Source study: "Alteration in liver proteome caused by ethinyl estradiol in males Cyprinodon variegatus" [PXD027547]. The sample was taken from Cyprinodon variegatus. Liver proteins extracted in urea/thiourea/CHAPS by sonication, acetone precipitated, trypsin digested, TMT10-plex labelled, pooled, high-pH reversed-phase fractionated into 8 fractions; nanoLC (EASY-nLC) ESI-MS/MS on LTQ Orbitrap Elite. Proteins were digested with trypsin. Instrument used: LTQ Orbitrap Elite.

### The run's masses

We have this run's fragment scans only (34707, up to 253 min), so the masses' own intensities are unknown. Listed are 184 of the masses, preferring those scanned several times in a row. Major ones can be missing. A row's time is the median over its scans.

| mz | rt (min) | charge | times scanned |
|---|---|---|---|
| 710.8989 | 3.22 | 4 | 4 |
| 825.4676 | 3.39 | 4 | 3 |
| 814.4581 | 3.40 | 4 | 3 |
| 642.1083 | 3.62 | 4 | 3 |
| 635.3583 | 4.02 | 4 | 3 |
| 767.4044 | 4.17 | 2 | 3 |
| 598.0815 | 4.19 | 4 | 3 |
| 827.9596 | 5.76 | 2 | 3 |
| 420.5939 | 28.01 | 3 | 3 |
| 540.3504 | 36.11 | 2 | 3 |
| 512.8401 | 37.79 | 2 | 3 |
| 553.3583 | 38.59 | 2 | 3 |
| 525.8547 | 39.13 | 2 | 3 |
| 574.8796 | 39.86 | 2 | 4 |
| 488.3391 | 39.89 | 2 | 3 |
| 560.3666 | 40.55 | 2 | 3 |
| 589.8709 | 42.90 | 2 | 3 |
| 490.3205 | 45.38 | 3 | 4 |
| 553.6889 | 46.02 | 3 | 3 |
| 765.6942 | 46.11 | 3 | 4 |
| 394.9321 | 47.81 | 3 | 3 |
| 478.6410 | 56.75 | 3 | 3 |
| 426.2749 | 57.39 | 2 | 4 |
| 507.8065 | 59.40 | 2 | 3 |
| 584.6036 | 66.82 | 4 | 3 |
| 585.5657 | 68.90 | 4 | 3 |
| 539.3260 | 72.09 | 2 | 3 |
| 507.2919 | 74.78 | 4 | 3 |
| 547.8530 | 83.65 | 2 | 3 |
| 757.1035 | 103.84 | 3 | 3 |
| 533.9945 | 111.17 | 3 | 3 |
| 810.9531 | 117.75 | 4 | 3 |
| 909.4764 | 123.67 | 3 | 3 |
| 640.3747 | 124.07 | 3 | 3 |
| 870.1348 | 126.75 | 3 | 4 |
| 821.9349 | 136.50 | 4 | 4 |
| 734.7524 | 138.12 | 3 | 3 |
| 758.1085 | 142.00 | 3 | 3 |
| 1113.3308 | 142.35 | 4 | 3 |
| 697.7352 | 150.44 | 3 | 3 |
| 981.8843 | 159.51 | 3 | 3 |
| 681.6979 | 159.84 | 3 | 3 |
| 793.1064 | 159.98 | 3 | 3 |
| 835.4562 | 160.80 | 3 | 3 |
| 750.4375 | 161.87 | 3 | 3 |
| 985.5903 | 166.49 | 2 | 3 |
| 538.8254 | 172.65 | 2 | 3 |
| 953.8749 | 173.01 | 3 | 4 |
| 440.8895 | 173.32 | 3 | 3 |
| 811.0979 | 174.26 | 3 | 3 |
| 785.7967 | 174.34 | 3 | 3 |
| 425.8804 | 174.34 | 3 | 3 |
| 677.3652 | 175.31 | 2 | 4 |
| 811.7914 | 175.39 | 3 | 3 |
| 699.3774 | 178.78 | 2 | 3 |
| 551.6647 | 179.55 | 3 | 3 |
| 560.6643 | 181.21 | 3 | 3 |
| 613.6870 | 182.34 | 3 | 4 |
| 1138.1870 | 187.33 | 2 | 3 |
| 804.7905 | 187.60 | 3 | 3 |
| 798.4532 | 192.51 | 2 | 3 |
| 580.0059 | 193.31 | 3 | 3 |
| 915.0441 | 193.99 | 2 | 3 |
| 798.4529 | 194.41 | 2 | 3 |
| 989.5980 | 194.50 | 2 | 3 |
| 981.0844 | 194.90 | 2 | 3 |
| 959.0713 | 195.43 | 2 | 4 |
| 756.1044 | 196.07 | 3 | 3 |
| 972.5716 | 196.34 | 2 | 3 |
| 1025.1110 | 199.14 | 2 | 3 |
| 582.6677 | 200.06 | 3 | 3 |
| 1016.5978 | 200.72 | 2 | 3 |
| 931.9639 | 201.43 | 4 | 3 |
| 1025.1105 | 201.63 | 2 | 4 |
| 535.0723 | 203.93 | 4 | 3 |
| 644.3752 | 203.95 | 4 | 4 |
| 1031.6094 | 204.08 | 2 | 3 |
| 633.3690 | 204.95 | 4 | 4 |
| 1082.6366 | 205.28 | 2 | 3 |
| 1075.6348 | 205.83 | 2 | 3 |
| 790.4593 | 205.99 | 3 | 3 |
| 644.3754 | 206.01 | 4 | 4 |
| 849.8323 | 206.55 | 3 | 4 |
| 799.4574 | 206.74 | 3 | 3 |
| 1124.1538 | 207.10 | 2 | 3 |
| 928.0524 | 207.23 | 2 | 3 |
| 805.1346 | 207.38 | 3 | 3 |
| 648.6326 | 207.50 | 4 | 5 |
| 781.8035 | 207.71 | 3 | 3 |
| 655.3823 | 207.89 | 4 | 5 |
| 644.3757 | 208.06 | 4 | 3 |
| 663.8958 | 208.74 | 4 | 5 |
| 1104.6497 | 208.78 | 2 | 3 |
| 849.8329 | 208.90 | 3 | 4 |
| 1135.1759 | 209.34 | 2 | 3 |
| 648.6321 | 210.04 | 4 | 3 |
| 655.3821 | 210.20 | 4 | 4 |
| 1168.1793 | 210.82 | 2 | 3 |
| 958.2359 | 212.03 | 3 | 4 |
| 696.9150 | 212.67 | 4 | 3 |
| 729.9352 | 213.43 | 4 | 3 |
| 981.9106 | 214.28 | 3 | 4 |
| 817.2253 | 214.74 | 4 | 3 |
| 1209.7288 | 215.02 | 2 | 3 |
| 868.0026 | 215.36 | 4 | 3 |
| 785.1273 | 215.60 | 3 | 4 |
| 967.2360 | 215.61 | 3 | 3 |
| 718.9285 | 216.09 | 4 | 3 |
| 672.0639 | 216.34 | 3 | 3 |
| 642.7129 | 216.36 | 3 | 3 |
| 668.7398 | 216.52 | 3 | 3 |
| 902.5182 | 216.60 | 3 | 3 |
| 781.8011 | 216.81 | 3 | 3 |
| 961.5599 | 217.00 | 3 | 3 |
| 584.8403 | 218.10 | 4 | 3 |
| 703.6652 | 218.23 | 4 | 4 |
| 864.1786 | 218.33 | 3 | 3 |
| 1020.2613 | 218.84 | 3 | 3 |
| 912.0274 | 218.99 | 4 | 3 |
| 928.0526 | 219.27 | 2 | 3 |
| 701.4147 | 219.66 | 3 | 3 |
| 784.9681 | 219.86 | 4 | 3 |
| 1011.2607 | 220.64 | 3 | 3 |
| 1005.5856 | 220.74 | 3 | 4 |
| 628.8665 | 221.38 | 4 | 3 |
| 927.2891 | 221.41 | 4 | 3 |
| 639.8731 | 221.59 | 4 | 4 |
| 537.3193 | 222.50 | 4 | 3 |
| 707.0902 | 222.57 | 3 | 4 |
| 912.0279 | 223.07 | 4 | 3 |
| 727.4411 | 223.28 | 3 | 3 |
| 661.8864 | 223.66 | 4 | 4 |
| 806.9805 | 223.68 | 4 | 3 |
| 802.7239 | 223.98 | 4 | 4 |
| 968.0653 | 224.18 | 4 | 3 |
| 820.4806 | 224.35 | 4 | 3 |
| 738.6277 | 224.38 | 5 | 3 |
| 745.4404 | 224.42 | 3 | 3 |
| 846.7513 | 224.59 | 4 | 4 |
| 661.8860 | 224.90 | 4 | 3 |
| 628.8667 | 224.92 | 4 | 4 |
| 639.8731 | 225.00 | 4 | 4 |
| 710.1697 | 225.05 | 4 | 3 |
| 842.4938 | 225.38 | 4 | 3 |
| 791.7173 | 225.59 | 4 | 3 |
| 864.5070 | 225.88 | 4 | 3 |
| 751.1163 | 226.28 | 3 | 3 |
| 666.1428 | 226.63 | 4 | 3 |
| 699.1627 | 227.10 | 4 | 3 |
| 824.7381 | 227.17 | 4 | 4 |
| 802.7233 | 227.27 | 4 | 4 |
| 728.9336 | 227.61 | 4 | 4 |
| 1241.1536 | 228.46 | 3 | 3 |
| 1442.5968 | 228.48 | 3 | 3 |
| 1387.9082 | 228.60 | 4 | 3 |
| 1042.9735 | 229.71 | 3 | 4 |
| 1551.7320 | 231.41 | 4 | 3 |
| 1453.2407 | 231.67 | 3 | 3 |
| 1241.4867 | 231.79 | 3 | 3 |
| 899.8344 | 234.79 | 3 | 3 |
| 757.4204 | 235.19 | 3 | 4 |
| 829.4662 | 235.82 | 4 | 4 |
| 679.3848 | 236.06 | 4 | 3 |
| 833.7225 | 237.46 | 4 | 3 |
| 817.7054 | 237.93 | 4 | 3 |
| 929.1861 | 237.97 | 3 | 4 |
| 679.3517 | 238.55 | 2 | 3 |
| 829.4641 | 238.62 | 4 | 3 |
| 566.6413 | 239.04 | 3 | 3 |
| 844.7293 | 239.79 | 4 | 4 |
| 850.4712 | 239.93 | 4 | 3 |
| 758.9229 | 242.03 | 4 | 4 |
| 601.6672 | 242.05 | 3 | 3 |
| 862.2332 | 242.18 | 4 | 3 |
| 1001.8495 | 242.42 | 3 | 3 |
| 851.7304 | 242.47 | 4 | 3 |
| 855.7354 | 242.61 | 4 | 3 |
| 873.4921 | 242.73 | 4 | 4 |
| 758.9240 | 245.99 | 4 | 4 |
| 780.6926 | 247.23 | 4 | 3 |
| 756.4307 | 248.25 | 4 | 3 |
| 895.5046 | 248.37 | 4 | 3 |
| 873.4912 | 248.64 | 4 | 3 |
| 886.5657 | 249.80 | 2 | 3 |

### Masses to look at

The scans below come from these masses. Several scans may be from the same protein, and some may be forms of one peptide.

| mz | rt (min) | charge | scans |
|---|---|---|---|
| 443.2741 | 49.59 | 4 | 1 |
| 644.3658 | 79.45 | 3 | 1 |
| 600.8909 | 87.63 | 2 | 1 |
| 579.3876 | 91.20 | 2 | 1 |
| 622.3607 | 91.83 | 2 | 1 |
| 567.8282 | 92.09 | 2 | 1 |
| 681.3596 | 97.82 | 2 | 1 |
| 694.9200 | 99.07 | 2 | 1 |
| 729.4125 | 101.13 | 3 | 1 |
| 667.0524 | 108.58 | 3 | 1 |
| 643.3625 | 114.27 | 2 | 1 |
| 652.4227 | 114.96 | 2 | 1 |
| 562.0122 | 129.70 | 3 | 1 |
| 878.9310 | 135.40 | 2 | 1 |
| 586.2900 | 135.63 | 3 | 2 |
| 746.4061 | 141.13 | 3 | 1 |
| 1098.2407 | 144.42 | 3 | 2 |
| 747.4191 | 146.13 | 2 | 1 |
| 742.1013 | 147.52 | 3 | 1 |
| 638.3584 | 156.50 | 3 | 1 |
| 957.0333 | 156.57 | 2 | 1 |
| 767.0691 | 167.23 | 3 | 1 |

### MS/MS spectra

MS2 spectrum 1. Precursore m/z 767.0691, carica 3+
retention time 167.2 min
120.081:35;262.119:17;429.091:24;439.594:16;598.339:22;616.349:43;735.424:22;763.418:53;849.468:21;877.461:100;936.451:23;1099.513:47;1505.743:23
Peak annotations: y8 = 936.451; y9 = 1099.513; b4 = 616.349; b5 = 763.418; b6 = 877.461; b4-H2O = 598.339; a5 = 735.424; a6 = 849.468; int(FN) = 262.119; imm. F = 120.081
Shortlist:
#1 (tmt)-TSPTFNPLLYALGNENYR [90%]

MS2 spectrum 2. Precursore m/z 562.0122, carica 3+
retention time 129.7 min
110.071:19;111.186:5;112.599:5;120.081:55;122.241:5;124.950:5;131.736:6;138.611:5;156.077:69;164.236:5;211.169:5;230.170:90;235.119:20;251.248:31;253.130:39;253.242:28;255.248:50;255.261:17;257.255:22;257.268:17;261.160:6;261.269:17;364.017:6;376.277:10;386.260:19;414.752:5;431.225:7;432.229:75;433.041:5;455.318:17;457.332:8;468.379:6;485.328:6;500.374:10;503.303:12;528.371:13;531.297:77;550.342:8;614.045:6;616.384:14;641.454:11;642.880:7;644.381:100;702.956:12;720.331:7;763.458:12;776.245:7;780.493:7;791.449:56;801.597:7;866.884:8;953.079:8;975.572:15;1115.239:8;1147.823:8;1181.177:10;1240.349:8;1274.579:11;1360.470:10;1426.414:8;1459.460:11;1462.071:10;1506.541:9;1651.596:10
Peak annotations: y1 = 156.077; y2 = 253.130; y5 = 780.493; b2 = 432.229; b3 = 531.297; b4 = 644.381; b5 = 791.449; b7 = 975.572; y2-H2O = 235.119; a3 = 503.303; a4 = 616.384; a5 = 763.458; int(LF) = 261.160; int(K(tmt)P) = 455.318; int(VK(tmt)) = 457.332; int(AVK(tmt)) = 528.371; int(LAVK(tmt)) = 641.454; imm. H = 110.071; imm. F = 120.081; cleaved tag = 230.170
Shortlist:
#1 (tmt)-SDVLFLAVK(tmt)PH [99%]

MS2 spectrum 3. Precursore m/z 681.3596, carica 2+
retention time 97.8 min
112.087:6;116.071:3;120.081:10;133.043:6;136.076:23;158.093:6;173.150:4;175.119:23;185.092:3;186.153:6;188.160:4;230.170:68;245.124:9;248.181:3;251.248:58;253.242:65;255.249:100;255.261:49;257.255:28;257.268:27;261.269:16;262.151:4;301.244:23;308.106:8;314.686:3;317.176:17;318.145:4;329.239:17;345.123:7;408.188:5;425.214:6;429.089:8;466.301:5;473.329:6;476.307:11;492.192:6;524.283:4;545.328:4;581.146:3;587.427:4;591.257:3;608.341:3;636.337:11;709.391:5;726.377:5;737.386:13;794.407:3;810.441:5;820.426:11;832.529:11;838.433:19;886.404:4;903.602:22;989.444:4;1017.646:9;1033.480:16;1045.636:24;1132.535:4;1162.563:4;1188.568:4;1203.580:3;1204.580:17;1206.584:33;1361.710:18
Peak annotations: y1 = 175.119; y2 = 262.151; y3 = 425.214; y4 = 524.283; y6 = 726.377; y7 = 886.404; y8 = 1033.480; b1 = 329.239; b2 = 476.307; b3 = 636.337; b4 = 737.386; b5 = 838.433; y1-NH3 = 158.093; y2-NH3 = 245.124; y3-NH3 = 408.188; b5-H2O = 820.426; a1 = 301.244; a3 = 608.341; a4 = 709.391; a5 = 810.441; parent = 1361.710; imm. R-NH3 = 112.087; imm. F = 120.081; imm. C(cam) = 133.043; imm. Y = 136.076; cleaved tag = 230.170
Shortlist:
#1 (tmt)-VFC(cam)TTVYSR [99%]

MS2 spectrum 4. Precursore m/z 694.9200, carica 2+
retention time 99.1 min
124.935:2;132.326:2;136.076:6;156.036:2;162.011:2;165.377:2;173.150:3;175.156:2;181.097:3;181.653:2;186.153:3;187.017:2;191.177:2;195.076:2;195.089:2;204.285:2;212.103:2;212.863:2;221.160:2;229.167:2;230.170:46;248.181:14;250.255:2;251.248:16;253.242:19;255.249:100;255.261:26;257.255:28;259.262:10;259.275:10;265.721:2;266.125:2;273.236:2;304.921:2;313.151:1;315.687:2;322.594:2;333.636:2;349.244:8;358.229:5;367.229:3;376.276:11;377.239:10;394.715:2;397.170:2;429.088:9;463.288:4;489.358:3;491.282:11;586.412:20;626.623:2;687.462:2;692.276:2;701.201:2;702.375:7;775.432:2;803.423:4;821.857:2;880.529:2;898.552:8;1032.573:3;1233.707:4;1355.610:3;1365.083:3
Peak annotations: y1 = 376.276; y2 = 489.358; y3 = 586.412; y4 = 687.462; y6 = 898.552; b1 = 377.239; b2 = 491.282; b4 = 702.375; b5 = 803.423; a1 = 349.244; a2 = 463.288; a5 = 775.432; cleaved tag = 230.170
Shortlist:
#1 (tmt)-FNPNTPLK(tmt) [99%]

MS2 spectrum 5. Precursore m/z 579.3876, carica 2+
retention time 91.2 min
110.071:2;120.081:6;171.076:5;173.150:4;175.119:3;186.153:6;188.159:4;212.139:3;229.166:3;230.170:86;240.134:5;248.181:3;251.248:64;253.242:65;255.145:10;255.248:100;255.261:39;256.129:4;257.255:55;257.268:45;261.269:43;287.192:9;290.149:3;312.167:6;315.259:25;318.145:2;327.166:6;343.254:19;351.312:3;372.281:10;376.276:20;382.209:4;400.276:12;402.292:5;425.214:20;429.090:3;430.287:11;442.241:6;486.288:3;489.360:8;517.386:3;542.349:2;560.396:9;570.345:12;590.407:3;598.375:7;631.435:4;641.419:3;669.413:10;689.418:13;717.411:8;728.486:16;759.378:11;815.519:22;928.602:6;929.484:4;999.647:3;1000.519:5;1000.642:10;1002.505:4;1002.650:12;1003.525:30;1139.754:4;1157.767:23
Peak annotations: y1 = 376.276; y2 = 489.360; y3 = 560.396; y4 = 631.435; y5 = 728.486; y6 = 815.519; b1 = 343.254; b2 = 430.287; b4 = 598.375; b5 = 669.413; a1 = 315.259; a2 = 402.292; a5 = 641.419; parent = 1157.767; cleaved tag = 230.170
Shortlist:
#1 (tmt)-ISPAAIK(tmt) [95%]

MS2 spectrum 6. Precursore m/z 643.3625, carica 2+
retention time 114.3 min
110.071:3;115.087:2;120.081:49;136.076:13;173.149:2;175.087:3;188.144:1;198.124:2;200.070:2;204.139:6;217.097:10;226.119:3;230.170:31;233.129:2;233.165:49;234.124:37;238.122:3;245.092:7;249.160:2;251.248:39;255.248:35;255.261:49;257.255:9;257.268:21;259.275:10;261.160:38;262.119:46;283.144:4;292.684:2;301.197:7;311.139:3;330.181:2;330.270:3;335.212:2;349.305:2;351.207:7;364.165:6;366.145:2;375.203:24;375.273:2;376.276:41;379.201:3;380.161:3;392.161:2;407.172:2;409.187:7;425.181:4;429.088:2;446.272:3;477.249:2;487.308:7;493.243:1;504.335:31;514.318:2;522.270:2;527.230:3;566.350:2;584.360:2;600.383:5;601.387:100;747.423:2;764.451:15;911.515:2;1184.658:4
Peak annotations: y1 = 376.276; y2 = 504.335; y3 = 601.387; y4 = 764.451; y5 = 911.515; b2 = 261.160; b3 = 375.203; b4 = 522.270; y2-NH3 = 487.308; y3-NH3 = 584.360; y4-NH3 = 747.423; a2 = 233.165; int(PQ-CO) = 198.124; int(PQ) = 226.119; int(FN-CO) = 234.124; int(FN) = 262.119; int(FY-CO) = 283.144; int(FY) = 311.139; int(FNF) = 409.187; int(NFY) = 425.181; imm. F = 120.081; imm. Y = 136.076; cleaved tag = 230.170
Shortlist:
#1 IFNFYPQK(tmt) [99%]

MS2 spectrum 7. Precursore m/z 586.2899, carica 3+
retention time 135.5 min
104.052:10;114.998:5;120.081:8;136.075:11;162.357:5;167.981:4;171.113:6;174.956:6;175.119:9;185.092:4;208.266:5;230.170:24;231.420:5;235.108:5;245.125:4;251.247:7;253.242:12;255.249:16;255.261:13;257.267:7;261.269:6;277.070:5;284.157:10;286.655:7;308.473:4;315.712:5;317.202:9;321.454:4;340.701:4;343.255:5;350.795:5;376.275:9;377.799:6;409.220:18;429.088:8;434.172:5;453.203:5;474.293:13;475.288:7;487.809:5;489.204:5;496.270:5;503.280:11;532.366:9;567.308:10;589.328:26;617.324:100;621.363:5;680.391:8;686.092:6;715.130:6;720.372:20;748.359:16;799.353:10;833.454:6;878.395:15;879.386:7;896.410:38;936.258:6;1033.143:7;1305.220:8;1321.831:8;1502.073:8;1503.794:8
Peak annotations: y1 = 175.119; y3 = 409.220; y7 = 799.353; y8 = 896.410; b1 = 317.202; b2 = 503.280; b3 = 617.324; b4 = 748.359; y2-NH3 = 245.125; y8-H2O = 878.395; y8-NH3 = 879.386; a2 = 475.288; a3 = 589.328; a4 = 720.372; int(FS) = 235.108; imm. M = 104.052; imm. F = 120.081; cleaved tag = 230.170
Shortlist:
#1 (tmt)-SWNMLPTSSDFSR [99%]

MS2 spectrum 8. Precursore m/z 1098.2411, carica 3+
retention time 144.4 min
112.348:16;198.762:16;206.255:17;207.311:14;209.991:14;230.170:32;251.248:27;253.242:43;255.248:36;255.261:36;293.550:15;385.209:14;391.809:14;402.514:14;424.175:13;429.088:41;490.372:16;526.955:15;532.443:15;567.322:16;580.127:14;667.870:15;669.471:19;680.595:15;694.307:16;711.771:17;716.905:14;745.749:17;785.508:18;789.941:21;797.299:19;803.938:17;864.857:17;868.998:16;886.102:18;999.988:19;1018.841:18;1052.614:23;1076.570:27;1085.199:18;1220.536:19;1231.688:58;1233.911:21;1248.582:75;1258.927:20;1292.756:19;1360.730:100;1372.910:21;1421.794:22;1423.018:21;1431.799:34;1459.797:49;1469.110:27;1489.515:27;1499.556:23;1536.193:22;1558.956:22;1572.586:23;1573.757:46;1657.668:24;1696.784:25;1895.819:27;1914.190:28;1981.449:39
Peak annotations: y15 = 1573.757; b7 = 1231.688; b8 = 1360.730; b9 = 1459.797; b10++ = 803.938; a9 = 1431.799; cleaved tag = 230.170
Shortlist:
#1 (tmt)-MGLNNK(tmt)DEVFLPLDSPSGNITGTVC(cam)R [60%]
#2 anything else [40%]

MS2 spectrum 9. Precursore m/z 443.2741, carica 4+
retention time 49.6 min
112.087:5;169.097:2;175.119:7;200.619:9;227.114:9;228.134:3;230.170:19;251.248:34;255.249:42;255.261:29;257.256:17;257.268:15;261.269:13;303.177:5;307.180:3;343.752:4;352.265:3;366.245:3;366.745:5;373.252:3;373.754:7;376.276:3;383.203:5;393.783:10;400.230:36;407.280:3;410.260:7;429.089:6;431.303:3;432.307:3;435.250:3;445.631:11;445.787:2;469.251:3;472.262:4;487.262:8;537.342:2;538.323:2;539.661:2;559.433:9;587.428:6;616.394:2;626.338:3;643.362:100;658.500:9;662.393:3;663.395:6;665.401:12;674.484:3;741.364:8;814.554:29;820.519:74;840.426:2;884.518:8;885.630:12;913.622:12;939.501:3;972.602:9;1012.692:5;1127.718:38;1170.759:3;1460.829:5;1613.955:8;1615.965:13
Peak annotations: y1 = 175.119; y3 = 303.177; y4 = 400.230; y4++ = 200.619; y6 = 643.362; b1 = 587.428; b2++ = 343.752; b3 = 814.554; b4 = 913.622; b5 = 1012.692; b6 = 1127.718; y4-NH3 = 383.203; y6-NH3 = 626.338; y7-NH3 = 741.364; y8-NH3 = 840.426; y9-NH3 = 939.501; a1 = 559.433; a2 = 658.500; a4 = 885.630; imm. R-NH3 = 112.087; cleaved tag = 230.170
Shortlist:
#1 (tmt)-K(tmt)VQVVDSRPAGR [99%]

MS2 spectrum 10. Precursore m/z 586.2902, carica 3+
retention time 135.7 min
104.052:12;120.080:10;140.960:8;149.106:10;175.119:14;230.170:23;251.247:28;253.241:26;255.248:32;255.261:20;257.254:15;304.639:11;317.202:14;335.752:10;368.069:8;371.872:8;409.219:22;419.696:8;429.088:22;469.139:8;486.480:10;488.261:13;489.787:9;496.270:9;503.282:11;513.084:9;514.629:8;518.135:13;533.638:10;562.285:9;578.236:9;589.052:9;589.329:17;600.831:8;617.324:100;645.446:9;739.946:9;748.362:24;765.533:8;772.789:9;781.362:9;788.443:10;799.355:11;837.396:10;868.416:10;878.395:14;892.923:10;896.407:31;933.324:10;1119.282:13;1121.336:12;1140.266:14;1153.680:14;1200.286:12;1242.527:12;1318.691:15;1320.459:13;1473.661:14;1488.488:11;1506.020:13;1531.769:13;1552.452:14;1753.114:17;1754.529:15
The same precursor as scan 7 and at about the same time. Recurring here: that scan's b1, b2, b3, b4, y1, y3, y7 and y8.
Peak annotations: y1 = 175.119; y3 = 409.219; y7 = 799.355; y8 = 896.407; b1 = 317.202; b2 = 503.282; b3 = 617.324; b4 = 748.362; y8-H2O = 878.395; a3 = 589.329; imm. M = 104.052; imm. F = 120.080; cleaved tag = 230.170
Shortlist:
#1 (tmt)-SWNMLPTSSDFSR [99%]

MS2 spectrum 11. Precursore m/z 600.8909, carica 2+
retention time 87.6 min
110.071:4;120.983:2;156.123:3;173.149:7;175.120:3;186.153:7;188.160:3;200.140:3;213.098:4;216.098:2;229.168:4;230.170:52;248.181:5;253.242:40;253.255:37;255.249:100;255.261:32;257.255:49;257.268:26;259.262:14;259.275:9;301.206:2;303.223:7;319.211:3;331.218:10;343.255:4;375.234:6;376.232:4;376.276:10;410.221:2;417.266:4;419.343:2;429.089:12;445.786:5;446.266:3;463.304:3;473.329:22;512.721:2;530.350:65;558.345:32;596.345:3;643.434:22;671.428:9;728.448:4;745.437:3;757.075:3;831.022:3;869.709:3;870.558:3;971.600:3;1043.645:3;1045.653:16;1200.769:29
Peak annotations: y1 = 376.276; y2 = 473.329; y3 = 530.350; y4 = 643.434; y6 = 870.558; b1 = 331.218; b3 = 558.345; b4 = 671.428; b5 = 728.448; a1 = 303.223; a2 = 417.266; parent = 1200.769; cleaved tag = 230.170
Shortlist:
#1 (tmt)-TNLIGPK(tmt) [95%]

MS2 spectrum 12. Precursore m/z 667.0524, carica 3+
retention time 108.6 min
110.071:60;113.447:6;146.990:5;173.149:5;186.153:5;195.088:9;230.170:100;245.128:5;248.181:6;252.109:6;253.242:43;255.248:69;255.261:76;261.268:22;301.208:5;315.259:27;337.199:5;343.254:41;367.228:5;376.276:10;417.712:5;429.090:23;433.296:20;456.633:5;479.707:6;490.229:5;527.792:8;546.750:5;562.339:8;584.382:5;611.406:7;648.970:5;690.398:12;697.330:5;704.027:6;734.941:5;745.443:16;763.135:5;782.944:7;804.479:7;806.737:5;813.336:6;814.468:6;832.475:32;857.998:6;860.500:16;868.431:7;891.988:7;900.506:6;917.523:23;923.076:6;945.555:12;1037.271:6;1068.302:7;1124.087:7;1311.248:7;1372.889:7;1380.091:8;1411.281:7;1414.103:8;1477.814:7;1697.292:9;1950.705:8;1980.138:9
Peak annotations: y1 = 376.276; y2 = 433.296; y3 = 562.339; y4 = 690.398; y6 = 860.500; y7 = 917.523; y8++ = 527.792; b1 = 343.254; b5 = 745.443; b6 = 832.475; b7 = 945.555; b6-H2O = 814.468; a1 = 315.259; a6 = 804.479; int(HGG) = 252.109; int(PFTGS) = 490.229; imm. H = 110.071; cleaved tag = 230.170
Shortlist:
#1 (tmt)-IPFTGSIHGGLQEGK(tmt) [99%]

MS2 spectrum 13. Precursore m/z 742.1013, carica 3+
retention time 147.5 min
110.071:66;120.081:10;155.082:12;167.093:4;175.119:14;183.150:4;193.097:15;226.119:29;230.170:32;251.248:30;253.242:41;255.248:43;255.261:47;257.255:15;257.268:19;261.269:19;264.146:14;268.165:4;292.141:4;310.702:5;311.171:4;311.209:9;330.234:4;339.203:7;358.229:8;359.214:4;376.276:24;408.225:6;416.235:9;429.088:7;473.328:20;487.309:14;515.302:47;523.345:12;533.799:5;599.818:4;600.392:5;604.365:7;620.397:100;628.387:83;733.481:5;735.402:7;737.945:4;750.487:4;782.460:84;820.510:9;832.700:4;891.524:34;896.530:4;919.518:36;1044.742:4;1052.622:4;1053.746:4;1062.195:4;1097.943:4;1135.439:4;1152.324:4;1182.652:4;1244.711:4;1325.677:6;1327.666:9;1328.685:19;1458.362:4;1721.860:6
Peak annotations: y1 = 376.276; y2 = 523.345; y3 = 620.397; y3++ = 310.702; y4 = 733.481; y5 = 820.510; b1 = 359.214; b2 = 416.235; b3 = 515.302; b4 = 628.387; b6 = 782.460; b7 = 919.518; b8++ = 533.799; a3 = 487.309; a4 = 600.392; a7 = 891.524; int(PG) = 155.082; int(PGA) = 226.119; int(LPG) = 268.165; int(PGH) = 292.141; int(PGAI) = 339.203; imm. H = 110.071; imm. F = 120.081; cleaved tag = 230.170
Shortlist:
#1 (tmt)-EGVLPGHFPGAISIPFK(tmt) [99%]

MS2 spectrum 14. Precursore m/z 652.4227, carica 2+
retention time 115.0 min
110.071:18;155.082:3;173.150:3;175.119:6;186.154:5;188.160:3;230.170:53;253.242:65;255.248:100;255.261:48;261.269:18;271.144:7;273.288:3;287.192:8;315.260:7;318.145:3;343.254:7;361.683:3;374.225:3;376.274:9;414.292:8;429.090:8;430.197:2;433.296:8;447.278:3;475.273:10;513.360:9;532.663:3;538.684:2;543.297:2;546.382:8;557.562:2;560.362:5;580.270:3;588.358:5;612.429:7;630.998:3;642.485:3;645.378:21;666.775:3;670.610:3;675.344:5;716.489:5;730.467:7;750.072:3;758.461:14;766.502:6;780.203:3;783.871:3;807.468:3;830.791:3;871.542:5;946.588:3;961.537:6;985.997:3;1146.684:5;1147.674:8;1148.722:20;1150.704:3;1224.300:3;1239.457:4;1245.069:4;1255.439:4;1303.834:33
Peak annotations: y1 = 376.274; y2 = 433.296; y3 = 546.382; y5 = 716.489; b1 = 287.192; b2 = 374.225; b3 = 475.273; b4 = 588.358; b5 = 645.378; b6 = 758.461; b7 = 871.542; a3 = 447.278; a4 = 560.362; a6 = 730.467; parent = 1303.834; cleaved tag = 230.170
Shortlist:
#1 (tmt)-GSTLGLLGK(tmt) [99%]

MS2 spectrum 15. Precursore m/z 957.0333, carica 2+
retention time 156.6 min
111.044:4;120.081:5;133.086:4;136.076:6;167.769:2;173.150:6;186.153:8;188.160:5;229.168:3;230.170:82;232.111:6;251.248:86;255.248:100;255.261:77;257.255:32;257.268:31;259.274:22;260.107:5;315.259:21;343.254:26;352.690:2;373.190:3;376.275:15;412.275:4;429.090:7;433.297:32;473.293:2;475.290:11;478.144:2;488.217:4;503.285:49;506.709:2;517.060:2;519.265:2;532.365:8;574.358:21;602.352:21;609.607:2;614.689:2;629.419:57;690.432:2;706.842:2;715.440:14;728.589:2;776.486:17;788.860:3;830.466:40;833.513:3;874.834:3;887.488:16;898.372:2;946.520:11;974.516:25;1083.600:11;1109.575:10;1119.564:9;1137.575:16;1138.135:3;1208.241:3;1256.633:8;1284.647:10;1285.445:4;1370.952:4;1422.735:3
Peak annotations: y1 = 376.275; y2 = 433.297; y3 = 532.365; y4 = 629.419; y5 = 776.486; y8 = 1083.600; b1 = 343.254; b2 = 503.285; b3 = 602.352; b4 = 715.440; b5 = 830.466; b6 = 887.488; b7 = 974.516; b8 = 1137.575; b9 = 1284.647; b8-H2O = 1119.564; a1 = 315.259; a2 = 475.290; a3 = 574.358; a7 = 946.520; int(C(cam)V-CO) = 232.111; int(C(cam)V) = 260.107; int(C(cam)VL) = 373.190; int(C(cam)VLD) = 488.217; imm. F = 120.081; imm. Y = 136.076; cleaved tag = 230.170
Shortlist:
#1 (tmt)-LC(cam)VLDGSYFPVGK(tmt) [99%]

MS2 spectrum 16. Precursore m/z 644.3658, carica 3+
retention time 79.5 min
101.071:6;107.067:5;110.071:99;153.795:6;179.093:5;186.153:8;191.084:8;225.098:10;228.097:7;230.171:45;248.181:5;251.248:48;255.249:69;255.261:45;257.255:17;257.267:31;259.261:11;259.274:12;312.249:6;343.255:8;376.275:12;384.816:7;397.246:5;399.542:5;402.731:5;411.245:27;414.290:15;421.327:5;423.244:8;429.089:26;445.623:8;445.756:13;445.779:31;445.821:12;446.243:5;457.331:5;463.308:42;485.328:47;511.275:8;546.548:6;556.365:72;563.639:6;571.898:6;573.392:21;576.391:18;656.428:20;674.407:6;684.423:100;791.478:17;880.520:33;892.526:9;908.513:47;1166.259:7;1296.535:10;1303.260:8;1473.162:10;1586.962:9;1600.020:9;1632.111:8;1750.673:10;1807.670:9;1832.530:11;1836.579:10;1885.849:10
Peak annotations: y1 = 376.275; y2 = 463.308; y3 = 576.391; y6 = 791.478; y7 = 892.526; b1 = 343.255; b2 = 414.290; b3 = 485.328; b4 = 556.365; b5 = 684.423; b6++ = 411.245; b7 = 908.513; b6-NH3++ = 402.731; b7-H2O++ = 445.756; b7-NH3++ = 446.243; b8-H2O++ = 511.275; a3 = 457.331; a5 = 656.428; a7 = 880.520; int(HS) = 225.098; imm. Q = 101.071; imm. H = 110.071; cleaved tag = 230.171
Shortlist:
#1 (tmt)-IAAAQHSMTGSAISK(tmt) [99%]

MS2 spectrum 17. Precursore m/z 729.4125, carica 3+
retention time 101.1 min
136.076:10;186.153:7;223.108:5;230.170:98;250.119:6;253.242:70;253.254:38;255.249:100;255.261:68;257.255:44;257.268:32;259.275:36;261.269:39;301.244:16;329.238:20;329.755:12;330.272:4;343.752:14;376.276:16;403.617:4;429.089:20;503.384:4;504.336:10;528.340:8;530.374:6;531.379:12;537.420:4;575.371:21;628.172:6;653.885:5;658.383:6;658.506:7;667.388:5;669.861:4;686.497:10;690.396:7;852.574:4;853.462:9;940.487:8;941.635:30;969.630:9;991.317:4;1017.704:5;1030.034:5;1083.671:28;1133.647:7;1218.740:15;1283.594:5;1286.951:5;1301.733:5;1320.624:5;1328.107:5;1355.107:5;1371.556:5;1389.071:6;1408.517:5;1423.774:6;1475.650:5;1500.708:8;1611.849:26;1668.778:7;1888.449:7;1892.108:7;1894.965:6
Peak annotations: y1 = 376.276; y2 = 504.336; y3 = 575.371; y4 = 690.396; y5 = 853.462; y6 = 940.487; b1 = 329.238; b2 = 686.497; b2++ = 343.752; b4 = 969.630; b5 = 1083.671; b7++ = 667.388; b9 = 1611.849; b7-H2O++ = 658.383; a1 = 301.244; a2 = 658.506; a4 = 941.635; imm. Y = 136.076; cleaved tag = 230.170
Shortlist:
#1 (tmt)-VK(tmt)PWNYSYDAQK(tmt) [99%]

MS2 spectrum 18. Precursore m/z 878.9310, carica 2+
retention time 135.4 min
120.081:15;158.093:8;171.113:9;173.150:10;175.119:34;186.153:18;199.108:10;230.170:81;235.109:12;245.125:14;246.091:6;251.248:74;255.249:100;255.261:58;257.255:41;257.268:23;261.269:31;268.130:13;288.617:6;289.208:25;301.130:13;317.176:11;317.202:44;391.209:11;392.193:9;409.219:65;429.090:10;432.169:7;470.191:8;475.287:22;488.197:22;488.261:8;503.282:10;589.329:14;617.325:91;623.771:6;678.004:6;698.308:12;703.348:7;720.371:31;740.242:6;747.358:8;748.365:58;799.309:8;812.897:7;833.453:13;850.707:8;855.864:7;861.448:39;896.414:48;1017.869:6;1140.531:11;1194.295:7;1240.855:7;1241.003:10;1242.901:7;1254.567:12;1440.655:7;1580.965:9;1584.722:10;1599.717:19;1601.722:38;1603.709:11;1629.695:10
The same neutral mass as scan 7, at another charge and at about the same time. The peaks in common include scan 7's b1, b2, b3, b4, y1, y3 and y8.
Peak annotations: y1 = 175.119; y3 = 409.219; y6 = 698.308; y8 = 896.414; y10 = 1140.531; y11 = 1254.567; y12 = 1440.655; b1 = 317.202; b2 = 503.282; b3 = 617.325; b4 = 748.365; b5 = 861.448; y1-NH3 = 158.093; y2-NH3 = 245.125; y3-H2O = 391.209; y3-NH3 = 392.193; a1 = 289.208; a2 = 475.287; a3 = 589.329; a4 = 720.371; a5 = 833.453; int(PT-CO) = 171.113; int(PT) = 199.108; int(FS) = 235.109; int(NM) = 246.091; int(WN) = 301.130; int(WNM) = 432.169; int(PTSSD) = 488.197; imm. F = 120.081; cleaved tag = 230.170
Shortlist:
#1 (tmt)-SWNMLPTSSDFSR [99%]

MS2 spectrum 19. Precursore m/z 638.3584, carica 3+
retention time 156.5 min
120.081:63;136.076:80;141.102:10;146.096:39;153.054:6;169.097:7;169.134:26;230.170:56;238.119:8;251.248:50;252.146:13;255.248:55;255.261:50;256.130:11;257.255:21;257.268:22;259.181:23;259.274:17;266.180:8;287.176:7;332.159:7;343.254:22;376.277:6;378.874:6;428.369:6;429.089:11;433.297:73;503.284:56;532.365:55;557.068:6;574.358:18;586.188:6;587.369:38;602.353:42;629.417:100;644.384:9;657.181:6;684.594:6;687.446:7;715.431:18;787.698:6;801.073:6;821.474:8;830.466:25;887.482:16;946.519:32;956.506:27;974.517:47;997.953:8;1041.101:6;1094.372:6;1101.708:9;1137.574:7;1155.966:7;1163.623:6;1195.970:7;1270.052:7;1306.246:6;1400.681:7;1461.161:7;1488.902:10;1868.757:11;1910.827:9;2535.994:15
The same neutral mass as scan 15, in a different charge state and at about the same time. The peaks in common include scan 15's b5, b6, b7, b8, y1, y2, y3 and y4.
Peak annotations: y1 = 376.277; y2 = 433.297; y3 = 532.365; y4 = 629.417; b1 = 343.254; b2 = 503.284; b3 = 602.353; b4 = 715.431; b5 = 830.466; b6 = 887.482; b7 = 974.517; b8 = 1137.574; b7-H2O = 956.506; a3 = 574.358; a4 = 687.446; a7 = 946.519; imm. F = 120.081; imm. Y = 136.076; cleaved tag = 230.170
Shortlist:
#1 (tmt)-LC(cam)VLDGSYFPVGK(tmt) [99%]

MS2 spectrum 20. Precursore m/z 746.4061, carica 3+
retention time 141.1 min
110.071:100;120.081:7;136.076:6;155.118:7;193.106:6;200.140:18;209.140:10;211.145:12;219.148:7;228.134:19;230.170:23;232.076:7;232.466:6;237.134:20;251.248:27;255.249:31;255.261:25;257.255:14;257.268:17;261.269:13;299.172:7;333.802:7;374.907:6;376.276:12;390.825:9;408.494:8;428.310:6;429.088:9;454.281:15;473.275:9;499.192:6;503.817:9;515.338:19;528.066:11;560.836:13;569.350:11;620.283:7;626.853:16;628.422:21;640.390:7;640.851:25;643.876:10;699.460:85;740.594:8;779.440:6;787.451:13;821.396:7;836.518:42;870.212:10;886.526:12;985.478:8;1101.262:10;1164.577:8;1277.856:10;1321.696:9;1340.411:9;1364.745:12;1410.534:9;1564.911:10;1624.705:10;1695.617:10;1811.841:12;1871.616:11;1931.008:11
Peak annotations: b3 = 515.338; b4 = 628.422; b5 = 699.460; b6 = 836.518; b7++ = 454.281; b8++ = 503.817; b9++ = 560.836; b10++ = 640.851; int(PLYV) = 473.275; imm. H = 110.071; imm. Y = 136.076; cleaved tag = 230.170
Shortlist:
#1 (tmt)-AITIAHAVNC(cam)PLYVVHVM [65%]
#2 anything else [35%]

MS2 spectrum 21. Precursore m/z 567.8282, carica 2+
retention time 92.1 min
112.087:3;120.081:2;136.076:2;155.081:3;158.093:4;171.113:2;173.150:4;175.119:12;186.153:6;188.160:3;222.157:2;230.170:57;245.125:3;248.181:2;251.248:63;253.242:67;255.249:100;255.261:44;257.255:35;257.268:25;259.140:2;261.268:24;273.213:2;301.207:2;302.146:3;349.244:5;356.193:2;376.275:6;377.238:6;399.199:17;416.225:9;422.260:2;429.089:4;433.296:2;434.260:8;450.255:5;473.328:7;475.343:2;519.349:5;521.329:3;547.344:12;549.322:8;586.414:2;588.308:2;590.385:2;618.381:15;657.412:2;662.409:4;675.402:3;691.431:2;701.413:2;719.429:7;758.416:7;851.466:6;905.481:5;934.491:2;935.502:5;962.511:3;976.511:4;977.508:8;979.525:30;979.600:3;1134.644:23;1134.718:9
Peak annotations: y1 = 175.119; y4 = 416.225; y5++ = 259.140; y6 = 588.308; y8 = 758.416; b1 = 377.238; b2 = 434.260; b3 = 547.344; b4 = 618.381; b5 = 719.429; y1-NH3 = 158.093; y2-NH3 = 245.125; y3-NH3 = 302.146; y4-NH3 = 399.199; b5-H2O = 701.413; a1 = 349.244; a3 = 519.349; a4 = 590.385; a5 = 691.431; parent = 1134.644; imm. R-NH3 = 112.087; imm. F = 120.081; cleaved tag = 230.170
Shortlist:
#1 (tmt)-FGLATPGSR [99%]

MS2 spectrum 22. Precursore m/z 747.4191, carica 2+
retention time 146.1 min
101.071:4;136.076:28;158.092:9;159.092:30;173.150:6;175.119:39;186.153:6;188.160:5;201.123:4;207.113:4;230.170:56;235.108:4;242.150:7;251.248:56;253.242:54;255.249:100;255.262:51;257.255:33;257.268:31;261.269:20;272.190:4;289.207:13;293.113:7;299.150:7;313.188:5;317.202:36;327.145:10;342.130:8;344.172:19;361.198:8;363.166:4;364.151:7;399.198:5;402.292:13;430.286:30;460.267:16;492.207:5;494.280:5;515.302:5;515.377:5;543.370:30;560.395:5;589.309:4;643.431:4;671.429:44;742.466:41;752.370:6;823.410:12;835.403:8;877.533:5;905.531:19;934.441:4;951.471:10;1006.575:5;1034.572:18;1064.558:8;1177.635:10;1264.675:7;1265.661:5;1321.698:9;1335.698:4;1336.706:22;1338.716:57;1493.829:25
Peak annotations: y1 = 175.119; y2 = 361.198; y3 = 460.267; y4 = 589.309; y5 = 752.370; y6 = 823.410; y7 = 951.471; y8 = 1064.558; y9 = 1177.635; b1 = 317.202; b2 = 430.286; b3 = 543.370; b4 = 671.429; b5 = 742.466; b6 = 905.531; b7 = 1034.572; y1-NH3 = 158.092; y2-NH3 = 344.172; y7-NH3 = 934.441; a1 = 289.207; a2 = 402.292; a3 = 515.377; a4 = 643.431; a6 = 877.533; a7 = 1006.575; parent = 1493.829; int(AY-CO) = 207.113; int(AY) = 235.108; int(LQ) = 242.150; int(YE) = 293.113; int(LQA) = 313.188; int(QAY) = 363.166; int(AYE) = 364.151; int(QAYE) = 492.207; imm. Q = 101.071; imm. Y = 136.076; imm. W = 159.092; cleaved tag = 230.170
Shortlist:
#1 (tmt)-SLLQAYEVWR [99%]

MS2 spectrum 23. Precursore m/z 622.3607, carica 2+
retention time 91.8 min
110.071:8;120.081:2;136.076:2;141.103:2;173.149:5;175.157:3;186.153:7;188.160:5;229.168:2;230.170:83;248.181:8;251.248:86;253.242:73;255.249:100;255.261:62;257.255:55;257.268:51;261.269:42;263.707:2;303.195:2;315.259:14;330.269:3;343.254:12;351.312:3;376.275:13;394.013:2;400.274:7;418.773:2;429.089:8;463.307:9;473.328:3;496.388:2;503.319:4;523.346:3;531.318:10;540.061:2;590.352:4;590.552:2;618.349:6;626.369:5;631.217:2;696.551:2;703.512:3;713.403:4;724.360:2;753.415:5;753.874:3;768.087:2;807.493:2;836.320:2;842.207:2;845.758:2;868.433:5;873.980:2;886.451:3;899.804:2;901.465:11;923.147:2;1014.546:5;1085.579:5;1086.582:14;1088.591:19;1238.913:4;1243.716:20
Peak annotations: y1 = 376.275; y2 = 463.307; y3 = 626.369; y4 = 713.403; y6 = 901.465; b1 = 343.254; b2 = 400.274; b3 = 531.318; b4 = 618.349; b6 = 868.433; a1 = 315.259; a3 = 503.319; a4 = 590.352; parent = 1243.716; imm. Y = 136.076; cleaved tag = 230.170
Shortlist:
#1 (tmt)-LGMSYSK(tmt) [90%]

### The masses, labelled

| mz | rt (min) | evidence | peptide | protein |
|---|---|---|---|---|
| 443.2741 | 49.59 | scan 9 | (tmt)-K(tmt)VQVVDSRPAGR | Sulfurtransferase (A0A3Q2CC19) |
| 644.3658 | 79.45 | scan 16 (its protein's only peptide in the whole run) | (tmt)-IAAAQHSMTGSAISK(tmt) | ENTH domain-containing protein (A0A3Q2D4V4) (rests on one peptide) |
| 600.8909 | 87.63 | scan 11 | (tmt)-TNLIGPK(tmt) | Sulfurtransferase (A0A3Q2CC19) |
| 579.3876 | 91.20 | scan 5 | (tmt)-ISPAAIK(tmt) | Pyrroline-5-carboxylate reductase (A0A3Q2DE64) |
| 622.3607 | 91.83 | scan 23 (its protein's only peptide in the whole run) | (tmt)-LGMSYSK(tmt) | UDP-N-acetylglucosamine--dolichyl-phosphate N-acetylglucosaminephosphotransferase (A0A3Q2CXT6) (rests on one peptide) |
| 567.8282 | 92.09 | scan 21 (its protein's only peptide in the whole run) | (tmt)-FGLATPGSR | Oxygen-dependent coproporphyrinogen-III oxidase, mitochondrial (A0A3Q2EG19) (rests on one peptide) |
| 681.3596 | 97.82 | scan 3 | (tmt)-VFC(cam)TTVYSR | Uricase (A0A3Q2CAG1) |
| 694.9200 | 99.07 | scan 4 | (tmt)-FNPNTPLK(tmt) | RPE-retinal G protein-coupled receptor (A0A3Q2FX00) |
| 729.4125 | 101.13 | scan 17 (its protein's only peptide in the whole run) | (tmt)-VK(tmt)PWNYSYDAQK(tmt) | glycogenin glucosyltransferase (A0A3Q2G3G6) (rests on one peptide) |
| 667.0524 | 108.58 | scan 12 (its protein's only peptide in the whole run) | (tmt)-IPFTGSIHGGLQEGK(tmt) | Galectin (A0A3Q2E3L2) (rests on one peptide) |
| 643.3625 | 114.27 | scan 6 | IFNFYPQK(tmt) | Dihydropyrimidinase (A0A3Q2CQB2) |
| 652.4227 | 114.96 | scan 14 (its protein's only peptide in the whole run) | (tmt)-GSTLGLLGK(tmt) | Sushi domain containing 2 (A0A3Q2DGF0) (rests on one peptide) |
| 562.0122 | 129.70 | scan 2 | (tmt)-SDVLFLAVK(tmt)PH | Pyrroline-5-carboxylate reductase (A0A3Q2DE64) |
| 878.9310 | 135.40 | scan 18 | (tmt)-SWNMLPTSSDFSR | Sulfurtransferase (A0A3Q2CC19) |
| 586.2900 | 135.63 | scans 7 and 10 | (tmt)-SWNMLPTSSDFSR | Sulfurtransferase (A0A3Q2CC19) |
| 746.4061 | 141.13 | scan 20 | (tmt)-AITIAHAVNC(cam)PLYVVHVM (uncertain) | Dihydropyrimidinase (A0A3Q2CQB2), if the peptide is right |
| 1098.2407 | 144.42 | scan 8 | (tmt)-MGLNNK(tmt)DEVFLPLDSPSGNITGTVC(cam)R (uncertain) | Uricase (A0A3Q2CAG1), if the peptide is right |
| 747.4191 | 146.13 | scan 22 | (tmt)-SLLQAYEVWR | Dihydropyrimidinase (A0A3Q2CQB2) |
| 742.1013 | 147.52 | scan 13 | (tmt)-EGVLPGHFPGAISIPFK(tmt) | Sulfurtransferase (A0A3Q2CC19) |
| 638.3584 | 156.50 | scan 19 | (tmt)-LC(cam)VLDGSYFPVGK(tmt) | Sulfurtransferase (A0A3Q2CC19) |
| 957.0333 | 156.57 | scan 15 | (tmt)-LC(cam)VLDGSYFPVGK(tmt) | Sulfurtransferase (A0A3Q2CC19) |
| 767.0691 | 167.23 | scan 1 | (tmt)-TSPTFNPLLYALGNENYR | RPE-retinal G protein-coupled receptor (A0A3Q2FX00) |

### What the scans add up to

- Scans 1 and 4: 2 peptides of RPE-retinal G protein-coupled receptor (A0A3Q2FX00). These scans cover residues 211-218 and 256-273 of its 295 residues.
- Scans 2 and 5: 2 peptides of Pyrroline-5-carboxylate reductase (A0A3Q2DE64). These scans cover residues 63-73 and 277-283 of its 324 residues.
- Scans 6 and 22: 2 peptides of Dihydropyrimidinase (A0A3Q2CQB2). These scans cover residues 105-114 and 381-388 of its 496 residues. Scan 20 may belong here too.
- Scans 7, 9, 10, 11, 13, 15, 18 and 19: 5 peptides of Sulfurtransferase (A0A3Q2CC19). These scans cover residues 20-39, 69-81, 174-185 and 195-211 of its 294 residues.